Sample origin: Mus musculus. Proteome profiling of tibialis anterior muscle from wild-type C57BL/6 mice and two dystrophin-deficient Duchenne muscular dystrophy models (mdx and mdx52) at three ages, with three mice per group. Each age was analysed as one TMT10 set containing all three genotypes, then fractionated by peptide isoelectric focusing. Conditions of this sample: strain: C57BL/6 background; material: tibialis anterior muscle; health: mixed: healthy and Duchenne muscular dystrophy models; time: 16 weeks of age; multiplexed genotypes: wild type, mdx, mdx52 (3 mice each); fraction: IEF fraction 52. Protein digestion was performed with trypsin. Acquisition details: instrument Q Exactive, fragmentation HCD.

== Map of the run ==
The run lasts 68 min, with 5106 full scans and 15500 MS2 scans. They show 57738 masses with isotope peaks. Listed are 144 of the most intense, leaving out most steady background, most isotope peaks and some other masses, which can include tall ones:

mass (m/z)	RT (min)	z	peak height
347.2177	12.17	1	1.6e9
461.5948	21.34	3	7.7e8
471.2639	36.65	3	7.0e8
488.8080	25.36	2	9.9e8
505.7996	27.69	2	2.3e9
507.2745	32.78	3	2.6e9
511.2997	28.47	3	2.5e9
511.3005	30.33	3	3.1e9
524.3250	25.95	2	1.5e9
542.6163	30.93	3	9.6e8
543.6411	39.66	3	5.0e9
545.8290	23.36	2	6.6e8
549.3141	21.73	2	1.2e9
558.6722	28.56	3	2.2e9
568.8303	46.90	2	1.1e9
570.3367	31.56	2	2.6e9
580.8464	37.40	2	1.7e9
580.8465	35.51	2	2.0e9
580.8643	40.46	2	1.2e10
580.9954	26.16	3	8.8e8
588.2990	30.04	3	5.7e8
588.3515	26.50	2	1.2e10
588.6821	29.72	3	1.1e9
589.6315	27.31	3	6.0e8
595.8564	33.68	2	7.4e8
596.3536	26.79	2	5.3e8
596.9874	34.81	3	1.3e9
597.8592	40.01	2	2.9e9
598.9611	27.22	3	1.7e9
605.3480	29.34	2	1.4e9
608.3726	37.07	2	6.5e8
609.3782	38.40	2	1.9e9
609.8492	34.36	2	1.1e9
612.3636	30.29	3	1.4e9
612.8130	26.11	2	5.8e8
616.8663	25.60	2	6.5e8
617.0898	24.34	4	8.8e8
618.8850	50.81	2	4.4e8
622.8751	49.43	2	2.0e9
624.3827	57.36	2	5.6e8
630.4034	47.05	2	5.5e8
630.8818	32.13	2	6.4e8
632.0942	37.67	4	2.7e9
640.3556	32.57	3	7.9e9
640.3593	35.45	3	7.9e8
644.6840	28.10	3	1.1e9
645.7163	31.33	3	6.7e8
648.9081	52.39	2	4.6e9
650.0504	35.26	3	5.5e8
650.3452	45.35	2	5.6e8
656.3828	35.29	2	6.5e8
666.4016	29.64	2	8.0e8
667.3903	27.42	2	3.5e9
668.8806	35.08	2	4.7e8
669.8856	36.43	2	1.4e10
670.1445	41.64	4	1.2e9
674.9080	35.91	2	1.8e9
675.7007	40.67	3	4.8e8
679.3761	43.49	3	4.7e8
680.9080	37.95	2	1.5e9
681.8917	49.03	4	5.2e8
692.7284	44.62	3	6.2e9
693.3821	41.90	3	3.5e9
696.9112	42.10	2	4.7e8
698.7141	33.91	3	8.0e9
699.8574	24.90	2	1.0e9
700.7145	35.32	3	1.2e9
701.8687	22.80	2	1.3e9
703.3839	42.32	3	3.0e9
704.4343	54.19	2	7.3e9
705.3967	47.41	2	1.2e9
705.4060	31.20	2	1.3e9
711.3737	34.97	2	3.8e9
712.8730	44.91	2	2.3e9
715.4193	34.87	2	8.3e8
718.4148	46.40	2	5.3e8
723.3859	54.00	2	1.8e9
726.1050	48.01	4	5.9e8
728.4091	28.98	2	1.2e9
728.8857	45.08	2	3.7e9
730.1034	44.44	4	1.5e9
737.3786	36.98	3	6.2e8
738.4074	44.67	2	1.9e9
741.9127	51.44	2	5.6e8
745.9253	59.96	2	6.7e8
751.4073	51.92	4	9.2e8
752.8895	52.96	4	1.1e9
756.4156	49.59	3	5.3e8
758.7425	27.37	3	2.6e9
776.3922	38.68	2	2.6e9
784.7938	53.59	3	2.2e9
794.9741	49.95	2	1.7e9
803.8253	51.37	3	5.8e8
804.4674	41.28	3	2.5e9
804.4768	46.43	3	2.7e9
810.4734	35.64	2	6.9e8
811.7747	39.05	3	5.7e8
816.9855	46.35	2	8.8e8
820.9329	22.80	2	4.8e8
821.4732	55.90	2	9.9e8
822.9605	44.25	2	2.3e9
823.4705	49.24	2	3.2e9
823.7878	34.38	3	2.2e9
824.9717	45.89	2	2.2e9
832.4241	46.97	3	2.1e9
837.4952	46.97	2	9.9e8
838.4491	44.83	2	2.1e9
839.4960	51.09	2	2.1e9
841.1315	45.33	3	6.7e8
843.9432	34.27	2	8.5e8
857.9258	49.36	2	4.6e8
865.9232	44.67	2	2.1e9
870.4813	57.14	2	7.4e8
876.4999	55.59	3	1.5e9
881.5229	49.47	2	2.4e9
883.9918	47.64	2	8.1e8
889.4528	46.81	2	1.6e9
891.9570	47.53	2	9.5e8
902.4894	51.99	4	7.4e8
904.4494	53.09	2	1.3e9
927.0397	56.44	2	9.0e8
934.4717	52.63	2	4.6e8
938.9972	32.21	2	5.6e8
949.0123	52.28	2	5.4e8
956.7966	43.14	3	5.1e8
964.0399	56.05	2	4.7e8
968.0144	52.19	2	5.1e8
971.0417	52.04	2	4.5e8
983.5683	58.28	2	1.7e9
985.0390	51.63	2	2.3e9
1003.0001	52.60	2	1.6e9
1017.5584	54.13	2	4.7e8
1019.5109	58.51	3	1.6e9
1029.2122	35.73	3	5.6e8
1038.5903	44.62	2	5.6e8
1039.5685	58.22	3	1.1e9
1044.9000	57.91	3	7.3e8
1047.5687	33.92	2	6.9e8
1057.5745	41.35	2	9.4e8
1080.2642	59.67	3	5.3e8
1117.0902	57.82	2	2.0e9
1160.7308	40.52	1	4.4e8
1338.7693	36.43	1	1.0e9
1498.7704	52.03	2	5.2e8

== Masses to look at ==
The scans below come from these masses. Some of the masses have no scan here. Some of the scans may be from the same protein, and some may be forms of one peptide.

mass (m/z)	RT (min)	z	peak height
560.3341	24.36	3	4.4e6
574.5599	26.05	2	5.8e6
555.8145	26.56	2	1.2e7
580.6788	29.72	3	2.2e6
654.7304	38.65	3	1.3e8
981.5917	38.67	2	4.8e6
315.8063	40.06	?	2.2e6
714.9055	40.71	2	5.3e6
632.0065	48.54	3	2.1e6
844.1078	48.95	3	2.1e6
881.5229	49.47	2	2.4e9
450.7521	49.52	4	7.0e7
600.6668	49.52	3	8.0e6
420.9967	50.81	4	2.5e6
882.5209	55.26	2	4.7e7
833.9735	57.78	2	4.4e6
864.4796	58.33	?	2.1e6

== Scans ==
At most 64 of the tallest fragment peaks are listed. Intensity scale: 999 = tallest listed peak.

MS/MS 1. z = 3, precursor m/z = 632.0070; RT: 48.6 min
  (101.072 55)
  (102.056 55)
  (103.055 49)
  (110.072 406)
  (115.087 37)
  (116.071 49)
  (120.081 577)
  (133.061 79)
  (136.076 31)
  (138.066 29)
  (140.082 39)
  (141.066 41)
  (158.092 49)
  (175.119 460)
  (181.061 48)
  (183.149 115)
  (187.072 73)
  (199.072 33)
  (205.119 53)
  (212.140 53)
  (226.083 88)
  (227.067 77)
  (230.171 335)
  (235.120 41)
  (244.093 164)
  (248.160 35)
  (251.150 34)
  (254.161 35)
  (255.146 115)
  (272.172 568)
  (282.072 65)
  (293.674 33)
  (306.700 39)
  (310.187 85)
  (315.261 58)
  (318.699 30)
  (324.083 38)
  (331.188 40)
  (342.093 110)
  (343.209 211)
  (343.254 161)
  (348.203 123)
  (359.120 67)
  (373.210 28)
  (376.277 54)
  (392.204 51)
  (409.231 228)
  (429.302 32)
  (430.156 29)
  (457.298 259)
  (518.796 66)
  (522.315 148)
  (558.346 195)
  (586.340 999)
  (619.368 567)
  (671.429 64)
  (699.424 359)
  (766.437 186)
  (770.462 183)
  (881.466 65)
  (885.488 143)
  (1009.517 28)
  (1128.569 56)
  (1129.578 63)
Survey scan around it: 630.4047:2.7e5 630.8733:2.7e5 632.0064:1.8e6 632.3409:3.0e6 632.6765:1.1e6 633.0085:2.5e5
Annotation: 586.340 (b3), 120.081 (imm(F)), 272.172 (y2), 619.368 (y5), 175.119 (y1), 110.072 (imm(H)), 699.424 (b4), 230.171 (intact tag), 457.298 (b2), 409.231 (y3), 558.346 (a3), 766.437 (y6), 770.462 (b5), 244.093 (internal-NE), 343.254 (b1), 522.315 (y4), 885.488 (b6), 348.203 (internal-PLH), 255.146 (y2-17), 226.083 (internal-NE-18), 310.187 (y5^2), 187.072 (internal-AD), 359.120 (internal-DQD), 881.466 (y7), 671.429 (a4), 1129.578 (b8 iso1), 315.261 (a1), 1128.569 (b8), 101.072 (imm(Q)), 102.056 (imm(E)), 205.119 (y3^2), 392.204 (y3-17), 158.092 (y1-17), 235.120 (internal-HP), 254.161 (y2-18), 251.150 (internal-LH), 429.302 (a2), 430.156 (internal-ADQD), 1009.517 (y8)
Best candidate: (tmt)-LNELADQDFPLHPR
Confidence: 0.99
Other contenders: -

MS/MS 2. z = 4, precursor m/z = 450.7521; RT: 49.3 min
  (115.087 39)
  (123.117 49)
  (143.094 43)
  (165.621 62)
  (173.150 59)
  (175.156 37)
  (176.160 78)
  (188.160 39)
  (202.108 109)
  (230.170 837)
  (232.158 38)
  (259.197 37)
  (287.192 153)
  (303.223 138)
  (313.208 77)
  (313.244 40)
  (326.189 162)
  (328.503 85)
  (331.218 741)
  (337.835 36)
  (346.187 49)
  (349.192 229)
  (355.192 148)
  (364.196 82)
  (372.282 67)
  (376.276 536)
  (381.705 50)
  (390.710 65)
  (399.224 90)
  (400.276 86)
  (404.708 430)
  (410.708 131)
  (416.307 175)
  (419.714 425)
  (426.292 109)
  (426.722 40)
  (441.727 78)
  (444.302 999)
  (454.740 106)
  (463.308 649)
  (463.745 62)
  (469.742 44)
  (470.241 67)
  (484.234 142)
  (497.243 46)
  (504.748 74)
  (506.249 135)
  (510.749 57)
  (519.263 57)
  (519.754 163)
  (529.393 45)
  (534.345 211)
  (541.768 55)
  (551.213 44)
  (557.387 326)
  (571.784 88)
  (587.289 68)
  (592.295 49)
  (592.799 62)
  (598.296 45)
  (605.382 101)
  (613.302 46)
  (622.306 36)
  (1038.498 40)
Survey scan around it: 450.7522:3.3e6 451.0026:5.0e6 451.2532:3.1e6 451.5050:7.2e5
Annotation: 444.302 (b2), 230.170 (intact tag), 331.218 (b1), 463.308 (y2), 376.276 (y1), 557.387 (b3), 534.345 (y3), 416.307 (a2), 303.223 (a1), 426.292 (b2-18), 605.382 (y4), 613.302 (y10-18^2), 529.393 (a3), 232.158 (y2^2), 622.306 (y10^2)
Best candidate: (tmt)-TLLASEEAIAASK(tmt) with a calcium ion in place of two protons (+37.947 Da) (unlocalised)
Confidence: 0.90
Other contenders: -

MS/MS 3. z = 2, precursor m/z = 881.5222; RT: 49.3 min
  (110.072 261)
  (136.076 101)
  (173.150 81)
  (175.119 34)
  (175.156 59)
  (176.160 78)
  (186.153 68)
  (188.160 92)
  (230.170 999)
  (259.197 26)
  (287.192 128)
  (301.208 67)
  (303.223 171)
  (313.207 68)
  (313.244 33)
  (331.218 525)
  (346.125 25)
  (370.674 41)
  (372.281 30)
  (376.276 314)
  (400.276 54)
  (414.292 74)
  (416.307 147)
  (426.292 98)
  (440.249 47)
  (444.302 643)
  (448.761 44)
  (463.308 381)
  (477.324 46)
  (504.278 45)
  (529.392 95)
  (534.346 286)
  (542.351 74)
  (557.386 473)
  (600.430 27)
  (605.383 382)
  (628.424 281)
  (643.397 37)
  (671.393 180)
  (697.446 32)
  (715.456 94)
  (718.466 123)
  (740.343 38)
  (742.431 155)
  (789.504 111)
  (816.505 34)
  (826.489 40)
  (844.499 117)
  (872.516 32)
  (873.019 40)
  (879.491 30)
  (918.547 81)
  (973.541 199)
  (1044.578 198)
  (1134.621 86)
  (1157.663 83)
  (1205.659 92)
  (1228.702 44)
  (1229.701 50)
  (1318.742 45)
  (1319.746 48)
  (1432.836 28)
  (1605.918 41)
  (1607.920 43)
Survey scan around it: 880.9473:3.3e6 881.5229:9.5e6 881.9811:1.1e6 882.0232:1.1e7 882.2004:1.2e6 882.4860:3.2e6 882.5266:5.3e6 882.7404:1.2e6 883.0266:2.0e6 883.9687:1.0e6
Against scan 2, this peptide measures about 37.95 Da lighter. Recurring here: that scan's b1, b2, b3, y1, y2, y3 and y4.
Annotation: 230.170 (intact tag), 444.302 (b2), 331.218 (b1), 557.386 (b3), 605.383 (y4), 463.308 (y2), 376.276 (y1), 534.346 (y3), 628.424 (b4), 973.541 (b7), 1044.578 (b8), 303.223 (a1), 416.307 (a2), 718.466 (y5), 844.499 (b6), 789.504 (y6), 426.292 (b2-18), 529.392 (a3), 715.456 (b5), 1205.659 (y10), 1134.621 (y9), 1157.663 (b9), 918.547 (y7), 1229.701 (b10 iso1), 1319.746 (y11 iso1), 1318.742 (y11), 1228.702 (b10), 873.019 (parent-18^2 iso1), 826.489 (b6-18), 816.505 (a6), 872.516 (parent-18^2), 697.446 (b5-18), 600.430 (a4), 346.125 (internal-SEE)
Best candidate: (tmt)-TLLASEEAIAASK(tmt)
Confidence: 0.99
Other contenders: -

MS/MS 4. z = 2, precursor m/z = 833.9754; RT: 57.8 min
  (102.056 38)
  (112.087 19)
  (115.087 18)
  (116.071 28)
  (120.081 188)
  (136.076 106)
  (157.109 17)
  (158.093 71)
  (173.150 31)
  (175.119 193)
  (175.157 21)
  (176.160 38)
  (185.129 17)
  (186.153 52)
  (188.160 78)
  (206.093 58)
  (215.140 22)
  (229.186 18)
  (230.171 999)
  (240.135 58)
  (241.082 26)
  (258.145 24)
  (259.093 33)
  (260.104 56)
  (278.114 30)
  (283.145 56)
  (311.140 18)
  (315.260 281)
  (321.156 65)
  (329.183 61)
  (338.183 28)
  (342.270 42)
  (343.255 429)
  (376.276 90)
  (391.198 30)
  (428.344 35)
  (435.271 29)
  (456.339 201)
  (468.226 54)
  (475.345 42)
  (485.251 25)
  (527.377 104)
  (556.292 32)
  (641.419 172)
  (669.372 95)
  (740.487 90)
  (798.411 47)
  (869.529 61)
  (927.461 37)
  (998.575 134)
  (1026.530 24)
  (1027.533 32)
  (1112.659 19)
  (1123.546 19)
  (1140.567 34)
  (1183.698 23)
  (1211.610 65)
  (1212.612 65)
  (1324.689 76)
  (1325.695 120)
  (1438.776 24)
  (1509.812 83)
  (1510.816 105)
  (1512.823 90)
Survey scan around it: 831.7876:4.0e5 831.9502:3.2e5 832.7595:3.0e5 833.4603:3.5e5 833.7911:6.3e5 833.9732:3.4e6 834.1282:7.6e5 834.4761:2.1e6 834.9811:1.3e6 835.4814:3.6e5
Annotation: 230.171 (intact tag), 343.255 (b1), 315.260 (a1), 456.339 (b2), 175.119 (y1), 120.081 (imm(F)), 641.419 (b4), 998.575 (b7), 1325.695 (y11 iso1), 136.076 (imm(Y)), 527.377 (b3), 669.372 (y5), 740.487 (b5), 1324.689 (y11), 158.093 (y1-17), 1212.612 (y10 iso1), 1211.610 (y10), 321.156 (y2-17), 869.529 (b6), 283.145 (internal-FY-28), 468.226 (y3-17), 798.411 (y6), 102.056 (imm(E)), 927.461 (y7), 428.344 (a2), 1140.567 (y9), 259.093 (internal-EE), 556.292 (y4), 391.198 (y6-17^2), 338.183 (y2), 241.082 (internal-EE-18), 485.251 (y3), 1026.530 (y8), 112.087 (imm(R-17)), 1123.546 (y9-17), 311.140 (internal-FY), 157.109 (y1-18), 185.129 (internal-IA)
Best candidate: (tmt)-IIANVEEIAFYR
Confidence: 0.99
Other contenders: -

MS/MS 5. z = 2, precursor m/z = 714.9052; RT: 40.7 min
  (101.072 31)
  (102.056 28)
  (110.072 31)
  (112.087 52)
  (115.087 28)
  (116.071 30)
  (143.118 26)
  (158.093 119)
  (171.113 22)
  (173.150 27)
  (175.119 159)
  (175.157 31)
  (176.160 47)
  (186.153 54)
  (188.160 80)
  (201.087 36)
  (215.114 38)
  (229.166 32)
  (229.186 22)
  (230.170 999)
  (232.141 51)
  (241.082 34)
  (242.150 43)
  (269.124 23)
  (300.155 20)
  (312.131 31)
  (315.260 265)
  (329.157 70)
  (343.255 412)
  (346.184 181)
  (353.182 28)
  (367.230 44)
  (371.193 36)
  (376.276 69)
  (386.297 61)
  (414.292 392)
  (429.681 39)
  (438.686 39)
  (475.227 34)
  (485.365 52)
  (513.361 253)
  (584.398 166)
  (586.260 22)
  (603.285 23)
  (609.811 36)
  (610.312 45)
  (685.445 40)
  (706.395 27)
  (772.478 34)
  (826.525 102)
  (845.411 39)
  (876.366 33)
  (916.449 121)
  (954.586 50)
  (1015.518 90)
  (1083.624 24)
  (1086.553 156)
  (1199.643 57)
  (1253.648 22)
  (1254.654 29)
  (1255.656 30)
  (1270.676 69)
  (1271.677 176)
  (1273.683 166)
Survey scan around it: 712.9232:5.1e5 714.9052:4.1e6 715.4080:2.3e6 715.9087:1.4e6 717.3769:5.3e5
Annotation: 230.170 (intact tag), 343.255 (b1), 414.292 (b2), 315.260 (a1), 513.361 (b3), 346.184 (y3), 584.398 (b4), 175.119 (y1), 1086.553 (y10), 916.449 (y8), 158.093 (y1-17), 826.525 (b6), 1015.518 (y9), 329.157 (y3-17), 386.297 (a2), 112.087 (imm(R-17)), 485.365 (a3), 232.141 (y2), 954.586 (b7), 242.150 (internal-LQ), 845.411 (y7), 215.114 (y2-17), 371.193 (internal-ELQ), 201.087 (internal-AE), 475.227 (y4), 101.072 (imm(Q)), 102.056 (imm(E)), 353.182 (internal-ELQ-18), 706.395 (parent-17^2), 143.118 (internal-AV-28), 1083.624 (b8), 603.285 (y5), 586.260 (y5-17), 171.113 (internal-AV), 300.155 (internal-VAE)
Best candidate: (tmt)-LAVAELQENGR
Confidence: 0.99
Other contenders: -

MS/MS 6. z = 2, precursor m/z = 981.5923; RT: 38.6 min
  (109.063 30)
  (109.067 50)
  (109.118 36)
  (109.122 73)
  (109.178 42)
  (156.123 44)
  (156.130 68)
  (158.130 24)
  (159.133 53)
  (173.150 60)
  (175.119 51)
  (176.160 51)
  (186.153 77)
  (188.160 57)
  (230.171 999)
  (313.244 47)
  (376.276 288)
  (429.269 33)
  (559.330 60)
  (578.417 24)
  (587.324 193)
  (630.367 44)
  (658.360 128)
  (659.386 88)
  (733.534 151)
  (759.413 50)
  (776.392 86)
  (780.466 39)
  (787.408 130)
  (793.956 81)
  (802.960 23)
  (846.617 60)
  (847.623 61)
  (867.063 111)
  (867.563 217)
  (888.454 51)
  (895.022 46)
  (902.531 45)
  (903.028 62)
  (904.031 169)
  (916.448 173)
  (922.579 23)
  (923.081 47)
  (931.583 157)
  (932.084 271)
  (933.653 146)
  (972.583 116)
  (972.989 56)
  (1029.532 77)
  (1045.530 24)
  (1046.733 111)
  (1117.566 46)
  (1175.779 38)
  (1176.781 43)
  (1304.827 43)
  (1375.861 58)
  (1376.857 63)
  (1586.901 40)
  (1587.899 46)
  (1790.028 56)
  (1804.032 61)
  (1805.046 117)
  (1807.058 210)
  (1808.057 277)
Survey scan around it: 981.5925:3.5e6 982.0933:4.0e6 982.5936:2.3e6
Annotation: 230.171 (intact tag), 376.276 (y1), 587.324 (b2), 916.448 (b5), 733.534 (y2), 933.653 (y4), 787.408 (b4), 658.360 (b3), 972.583 (parent-18^2), 1046.733 (y5), 793.956 (b9^2), 1029.532 (b6), 1376.857 (y8 iso1), 847.623 (y3 iso1), 559.330 (a2), 846.617 (y3), 1375.861 (y8), 888.454 (a5), 759.413 (a4), 1587.899 (b9 iso1), 630.367 (a3), 1304.827 (y7), 1176.781 (y6 iso1), 1586.901 (b9), 1175.779 (y6)
Best candidate: (tmt)-EK(succ)AEELSLK(tmt)K(tmt)
Confidence: 0.90
Other contenders: -

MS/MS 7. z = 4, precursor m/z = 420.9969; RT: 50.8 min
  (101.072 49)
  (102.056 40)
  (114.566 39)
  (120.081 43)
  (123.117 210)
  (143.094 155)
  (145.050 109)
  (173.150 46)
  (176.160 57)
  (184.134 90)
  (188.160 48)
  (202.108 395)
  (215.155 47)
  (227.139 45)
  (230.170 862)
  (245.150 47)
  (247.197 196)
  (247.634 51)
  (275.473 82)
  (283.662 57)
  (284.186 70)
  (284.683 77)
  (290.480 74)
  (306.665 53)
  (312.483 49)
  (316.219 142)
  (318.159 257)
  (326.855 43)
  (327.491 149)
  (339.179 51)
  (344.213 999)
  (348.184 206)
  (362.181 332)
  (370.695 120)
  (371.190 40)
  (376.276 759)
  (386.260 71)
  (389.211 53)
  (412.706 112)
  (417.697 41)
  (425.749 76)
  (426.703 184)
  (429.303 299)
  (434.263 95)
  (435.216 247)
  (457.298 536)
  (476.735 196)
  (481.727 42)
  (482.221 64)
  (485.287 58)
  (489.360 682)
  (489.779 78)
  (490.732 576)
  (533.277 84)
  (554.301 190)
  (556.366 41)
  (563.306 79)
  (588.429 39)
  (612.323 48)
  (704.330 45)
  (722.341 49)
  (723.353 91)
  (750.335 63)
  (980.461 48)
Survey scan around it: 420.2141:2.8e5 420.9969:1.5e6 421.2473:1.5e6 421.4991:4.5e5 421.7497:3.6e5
Annotation: 344.213 (b1), 230.170 (intact tag), 376.276 (y1), 489.360 (y2), 457.298 (b2), 429.303 (a2), 554.301 (y7-18^2), 316.219 (a1), 563.306 (y7^2), 489.779 (y6-18^2), 101.072 (imm(Q)), 980.461 (b6), 556.366 (b3), 102.056 (imm(E)), 588.429 (y3)
Best candidate: (tmt)-NIVEEQLVLK(tmt) with a calcium ion in place of two protons (+37.947 Da); the site is not settled
Confidence: 0.90
Other contenders: -

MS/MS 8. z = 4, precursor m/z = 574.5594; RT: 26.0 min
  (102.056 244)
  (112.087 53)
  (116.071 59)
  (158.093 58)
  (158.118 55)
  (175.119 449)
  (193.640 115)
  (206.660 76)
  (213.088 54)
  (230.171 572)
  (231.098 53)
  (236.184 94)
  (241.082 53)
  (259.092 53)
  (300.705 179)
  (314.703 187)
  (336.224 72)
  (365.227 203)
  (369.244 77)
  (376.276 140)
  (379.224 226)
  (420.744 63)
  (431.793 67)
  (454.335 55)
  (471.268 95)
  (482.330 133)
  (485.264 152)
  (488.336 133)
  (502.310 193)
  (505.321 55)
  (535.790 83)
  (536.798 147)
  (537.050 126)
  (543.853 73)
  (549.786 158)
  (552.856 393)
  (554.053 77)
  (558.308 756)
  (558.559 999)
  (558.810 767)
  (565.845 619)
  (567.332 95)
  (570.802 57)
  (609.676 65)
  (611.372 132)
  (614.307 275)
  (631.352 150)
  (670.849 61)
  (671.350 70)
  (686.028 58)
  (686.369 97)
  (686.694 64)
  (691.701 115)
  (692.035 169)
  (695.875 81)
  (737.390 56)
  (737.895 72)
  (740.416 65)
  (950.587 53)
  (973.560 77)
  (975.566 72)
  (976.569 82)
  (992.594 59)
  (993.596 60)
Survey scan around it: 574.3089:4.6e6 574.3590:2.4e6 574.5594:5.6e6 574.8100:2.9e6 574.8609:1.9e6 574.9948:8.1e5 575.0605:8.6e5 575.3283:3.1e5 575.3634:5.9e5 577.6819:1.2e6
Annotation: 558.559 (parent-64^4 iso1), 558.810 (parent-64^4 iso2), 558.308 (parent-64^4), 230.171 (intact tag), 175.119 (y1), 102.056 (imm(E)), 379.224 (b4^2), 502.310 (y6^2), 314.703 (b3^2), 631.352 (y8^2), 482.330 (b2-17), 611.372 (b3-17), 193.640 (b1^2), 695.875 (y9^2), 740.416 (b4-17), 158.093 (y1-17), 112.087 (imm(R-17))
Best candidate: (tmt)-RIEEM(ox)EEELQK(tmt)TER selected as M+1
Confidence: 0.99
Other contenders: -

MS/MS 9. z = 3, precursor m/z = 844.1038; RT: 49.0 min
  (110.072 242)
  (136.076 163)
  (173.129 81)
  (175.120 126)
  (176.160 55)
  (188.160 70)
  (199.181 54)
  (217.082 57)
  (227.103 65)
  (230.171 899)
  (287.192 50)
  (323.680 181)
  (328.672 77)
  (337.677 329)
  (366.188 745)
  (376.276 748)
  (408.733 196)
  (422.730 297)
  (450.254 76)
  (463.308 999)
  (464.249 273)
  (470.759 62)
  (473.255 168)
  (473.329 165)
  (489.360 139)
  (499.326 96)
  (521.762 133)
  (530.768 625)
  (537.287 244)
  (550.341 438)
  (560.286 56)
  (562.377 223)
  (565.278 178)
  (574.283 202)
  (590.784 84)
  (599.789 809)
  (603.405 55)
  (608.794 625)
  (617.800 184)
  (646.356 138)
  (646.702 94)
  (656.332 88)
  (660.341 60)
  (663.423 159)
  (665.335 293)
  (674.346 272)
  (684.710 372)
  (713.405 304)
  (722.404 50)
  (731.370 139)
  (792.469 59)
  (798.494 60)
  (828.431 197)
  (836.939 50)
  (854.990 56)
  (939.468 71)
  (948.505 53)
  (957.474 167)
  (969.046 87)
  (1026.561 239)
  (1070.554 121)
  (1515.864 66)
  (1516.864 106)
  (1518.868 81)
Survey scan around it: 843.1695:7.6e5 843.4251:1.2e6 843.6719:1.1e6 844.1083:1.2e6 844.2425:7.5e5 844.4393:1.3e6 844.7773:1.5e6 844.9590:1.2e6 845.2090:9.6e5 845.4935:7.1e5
Annotation: 463.308 (y2), 230.171 (intact tag), 376.276 (y1), 366.188 (b5^2), 530.768 (b8^2), 608.794 (b10-18^2), 550.341 (y3), 337.677 (b4^2), 713.405 (y4), 422.730 (b6^2), 665.335 (b11-18^2), 464.249 (b7-18^2), 674.346 (b4), 537.287 (b3), 110.072 (imm(H)), 574.283 (b9^2), 828.431 (y5), 617.800 (b10^2), 565.278 (b9-18^2), 473.255 (b7^2), 957.474 (y6), 136.076 (imm(Y)), 731.370 (b5), 646.356 (a4), 521.762 (b8-18^2), 1070.554 (y7), 656.332 (b4-18), 328.672 (b4-18^2), 450.254 (b2), 939.468 (y6-18), 217.082 (internal-TD), 287.192 (b1)
Best candidate: (tmt)-GYSHGLTDSSLLLEDYSSK(tmt)
Confidence: 0.90
Other contenders: -

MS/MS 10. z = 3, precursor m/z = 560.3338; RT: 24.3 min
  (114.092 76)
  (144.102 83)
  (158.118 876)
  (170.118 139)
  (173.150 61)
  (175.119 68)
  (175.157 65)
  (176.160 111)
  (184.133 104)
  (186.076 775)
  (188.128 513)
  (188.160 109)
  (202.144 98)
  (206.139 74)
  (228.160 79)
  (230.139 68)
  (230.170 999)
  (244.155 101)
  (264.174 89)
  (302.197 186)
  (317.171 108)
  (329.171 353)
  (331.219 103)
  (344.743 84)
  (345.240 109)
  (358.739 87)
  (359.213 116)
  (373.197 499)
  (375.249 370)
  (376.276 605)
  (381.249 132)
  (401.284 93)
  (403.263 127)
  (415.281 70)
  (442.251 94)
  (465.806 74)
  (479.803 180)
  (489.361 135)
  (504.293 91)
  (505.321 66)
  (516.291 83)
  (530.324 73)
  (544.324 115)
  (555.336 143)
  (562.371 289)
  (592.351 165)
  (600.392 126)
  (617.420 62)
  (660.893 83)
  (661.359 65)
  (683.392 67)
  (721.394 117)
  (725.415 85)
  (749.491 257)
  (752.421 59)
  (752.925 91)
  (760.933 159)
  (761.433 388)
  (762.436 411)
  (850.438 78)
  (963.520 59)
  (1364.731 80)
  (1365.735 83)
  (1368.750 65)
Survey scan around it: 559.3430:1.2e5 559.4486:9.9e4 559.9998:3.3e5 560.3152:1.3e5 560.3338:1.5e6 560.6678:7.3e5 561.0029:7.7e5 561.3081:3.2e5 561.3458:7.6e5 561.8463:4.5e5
Annotation: 230.170 (intact tag), 376.276 (y1), 479.803 (b4^2), 592.351 (y3), 721.394 (y4), 359.213 (b1), 544.324 (b5^2), 331.219 (a1), 244.155 (y2-18^2), 358.739 (b2^2), 660.893 (y7^2), 850.438 (y5), 415.281 (b3^2), 505.321 (y2), 963.520 (y6)
Best candidate: (tmt)-EK(tmt)LEESEK(tmt)
Confidence: 0.99
Other contenders: -

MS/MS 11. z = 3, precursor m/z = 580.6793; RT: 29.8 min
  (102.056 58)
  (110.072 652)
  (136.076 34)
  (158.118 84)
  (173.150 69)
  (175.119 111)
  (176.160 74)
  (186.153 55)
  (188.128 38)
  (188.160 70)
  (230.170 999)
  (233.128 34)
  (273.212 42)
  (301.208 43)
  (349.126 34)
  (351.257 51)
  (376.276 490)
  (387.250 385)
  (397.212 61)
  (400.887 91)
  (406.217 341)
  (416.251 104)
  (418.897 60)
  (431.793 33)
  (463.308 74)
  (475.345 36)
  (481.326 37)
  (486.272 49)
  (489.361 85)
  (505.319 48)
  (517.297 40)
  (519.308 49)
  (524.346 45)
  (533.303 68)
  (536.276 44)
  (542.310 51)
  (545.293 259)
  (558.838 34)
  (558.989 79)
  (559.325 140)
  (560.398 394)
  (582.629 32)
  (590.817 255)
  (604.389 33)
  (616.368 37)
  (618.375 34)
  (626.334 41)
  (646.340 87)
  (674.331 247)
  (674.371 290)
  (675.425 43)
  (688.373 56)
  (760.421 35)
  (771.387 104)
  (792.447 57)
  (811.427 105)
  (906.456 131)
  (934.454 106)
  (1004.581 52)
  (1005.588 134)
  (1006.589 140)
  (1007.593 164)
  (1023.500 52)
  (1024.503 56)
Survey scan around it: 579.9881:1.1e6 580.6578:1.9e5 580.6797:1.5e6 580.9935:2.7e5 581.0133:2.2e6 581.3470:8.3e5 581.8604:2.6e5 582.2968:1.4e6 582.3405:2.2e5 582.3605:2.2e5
Annotation: 230.170 (intact tag), 376.276 (y1), 560.398 (y3), 387.250 (b3^2), 674.371 (b8-17^2), 590.817 (b6^2), 489.361 (y2), 533.303 (b5^2), 102.056 (imm(E)), 675.425 (y4), 301.208 (b1), 273.212 (a1), 626.334 (b7^2), 136.076 (imm(Y))
Best candidate: (tmt)-AK(tmt)DYEN(deam)AIK(tmt)
Confidence: 0.99
Other contenders: -

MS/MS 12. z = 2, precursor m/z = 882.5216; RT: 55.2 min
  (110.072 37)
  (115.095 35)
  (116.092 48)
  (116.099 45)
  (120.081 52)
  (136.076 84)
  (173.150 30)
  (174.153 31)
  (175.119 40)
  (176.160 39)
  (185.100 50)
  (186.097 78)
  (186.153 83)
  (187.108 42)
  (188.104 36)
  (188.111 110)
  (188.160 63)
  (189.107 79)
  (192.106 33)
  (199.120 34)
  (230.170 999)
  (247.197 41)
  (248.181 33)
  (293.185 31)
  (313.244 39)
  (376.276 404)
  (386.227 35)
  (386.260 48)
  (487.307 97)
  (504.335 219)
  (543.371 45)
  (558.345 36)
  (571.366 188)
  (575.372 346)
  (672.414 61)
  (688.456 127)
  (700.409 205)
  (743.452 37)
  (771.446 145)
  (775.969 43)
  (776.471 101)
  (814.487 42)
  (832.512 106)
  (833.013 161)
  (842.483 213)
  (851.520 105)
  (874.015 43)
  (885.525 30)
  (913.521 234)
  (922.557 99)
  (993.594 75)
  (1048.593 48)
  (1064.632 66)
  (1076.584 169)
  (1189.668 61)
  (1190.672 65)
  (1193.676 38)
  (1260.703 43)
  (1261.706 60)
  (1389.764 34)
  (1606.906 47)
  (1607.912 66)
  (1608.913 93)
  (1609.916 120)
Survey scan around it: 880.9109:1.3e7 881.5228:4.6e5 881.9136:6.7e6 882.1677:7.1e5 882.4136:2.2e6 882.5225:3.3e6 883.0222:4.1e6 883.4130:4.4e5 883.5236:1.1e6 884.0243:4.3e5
Annotation: 230.170 (intact tag), 376.276 (y1), 575.372 (y3), 913.521 (b6), 504.335 (y2), 842.483 (b5), 700.409 (b3), 571.366 (b2), 1076.584 (b7), 771.446 (b4), 688.456 (y4), 851.520 (y5), 922.557 (y6), 487.307 (y2-17), 136.076 (imm(Y)), 993.594 (y7), 1064.632 (y8), 1190.672 (b8 iso1), 1189.668 (b8), 672.414 (a3), 1261.706 (b9 iso1), 1048.593 (a7), 543.371 (a2), 1260.703 (b9), 874.015 (parent-17^2), 814.487 (a5), 1193.676 (y9), 743.452 (a4), 558.345 (y3-17), 885.525 (a6)
Best candidate: (tmt)-IK(succ)EAAAYIAQK(tmt)
Confidence: 0.90
Other contenders: -

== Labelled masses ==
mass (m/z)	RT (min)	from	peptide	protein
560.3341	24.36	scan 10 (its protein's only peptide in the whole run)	(tmt)-EK(tmt)LEESEK(tmt)	Kif13a (rests on one peptide)
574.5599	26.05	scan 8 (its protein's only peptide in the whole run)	(tmt)-RIEEM(ox)EEELQK(tmt)TER selected as M+1	Mia3 (rests on one peptide)
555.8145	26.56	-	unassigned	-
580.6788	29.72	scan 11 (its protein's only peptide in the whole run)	(tmt)-AK(tmt)DYEN(deam)AIK(tmt)	Ppp5c (rests on one peptide)
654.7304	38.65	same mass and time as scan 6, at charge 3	(tmt)-EK(succ)AEELSLK(tmt)K(tmt)	Myom1
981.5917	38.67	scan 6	(tmt)-EK(succ)AEELSLK(tmt)K(tmt)	Myom1
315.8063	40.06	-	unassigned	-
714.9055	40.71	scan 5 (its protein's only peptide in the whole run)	(tmt)-LAVAELQENGR	Pgm2l1 (rests on one peptide)
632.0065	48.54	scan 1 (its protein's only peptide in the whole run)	(tmt)-LNELADQDFPLHPR	Trim2 (rests on one peptide)
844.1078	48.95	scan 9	(tmt)-GYSHGLTDSSLLLEDYSSK(tmt)	Myom1
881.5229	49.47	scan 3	(tmt)-TLLASEEAIAASK(tmt)	Myom1
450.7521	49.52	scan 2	(tmt)-TLLASEEAIAASK(tmt) + a calcium ion in place of two protons (+37.947 Da) (site open)	Myom1
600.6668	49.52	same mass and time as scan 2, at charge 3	(tmt)-TLLASEEAIAASK(tmt), carrying a calcium ion in place of two protons (+37.947 Da) at an undetermined site	Myom1
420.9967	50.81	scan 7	(tmt)-NIVEEQLVLK(tmt), carrying a calcium ion in place of two protons (+37.947 Da) at an undetermined site	Acad9
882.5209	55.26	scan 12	(tmt)-IK(succ)EAAAYIAQK(tmt)	Myom1
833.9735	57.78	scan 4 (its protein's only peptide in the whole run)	(tmt)-IIANVEEIAFYR	Abcd2 (rests on one peptide)
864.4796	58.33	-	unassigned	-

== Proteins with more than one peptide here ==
- Scans 2, 3, 6, 9 and 12: 4 peptides of Myomesin-1 (Myom1, Q62234). These scans cover residues 104-122, 170-193 and 228-237 of its 1667 residues.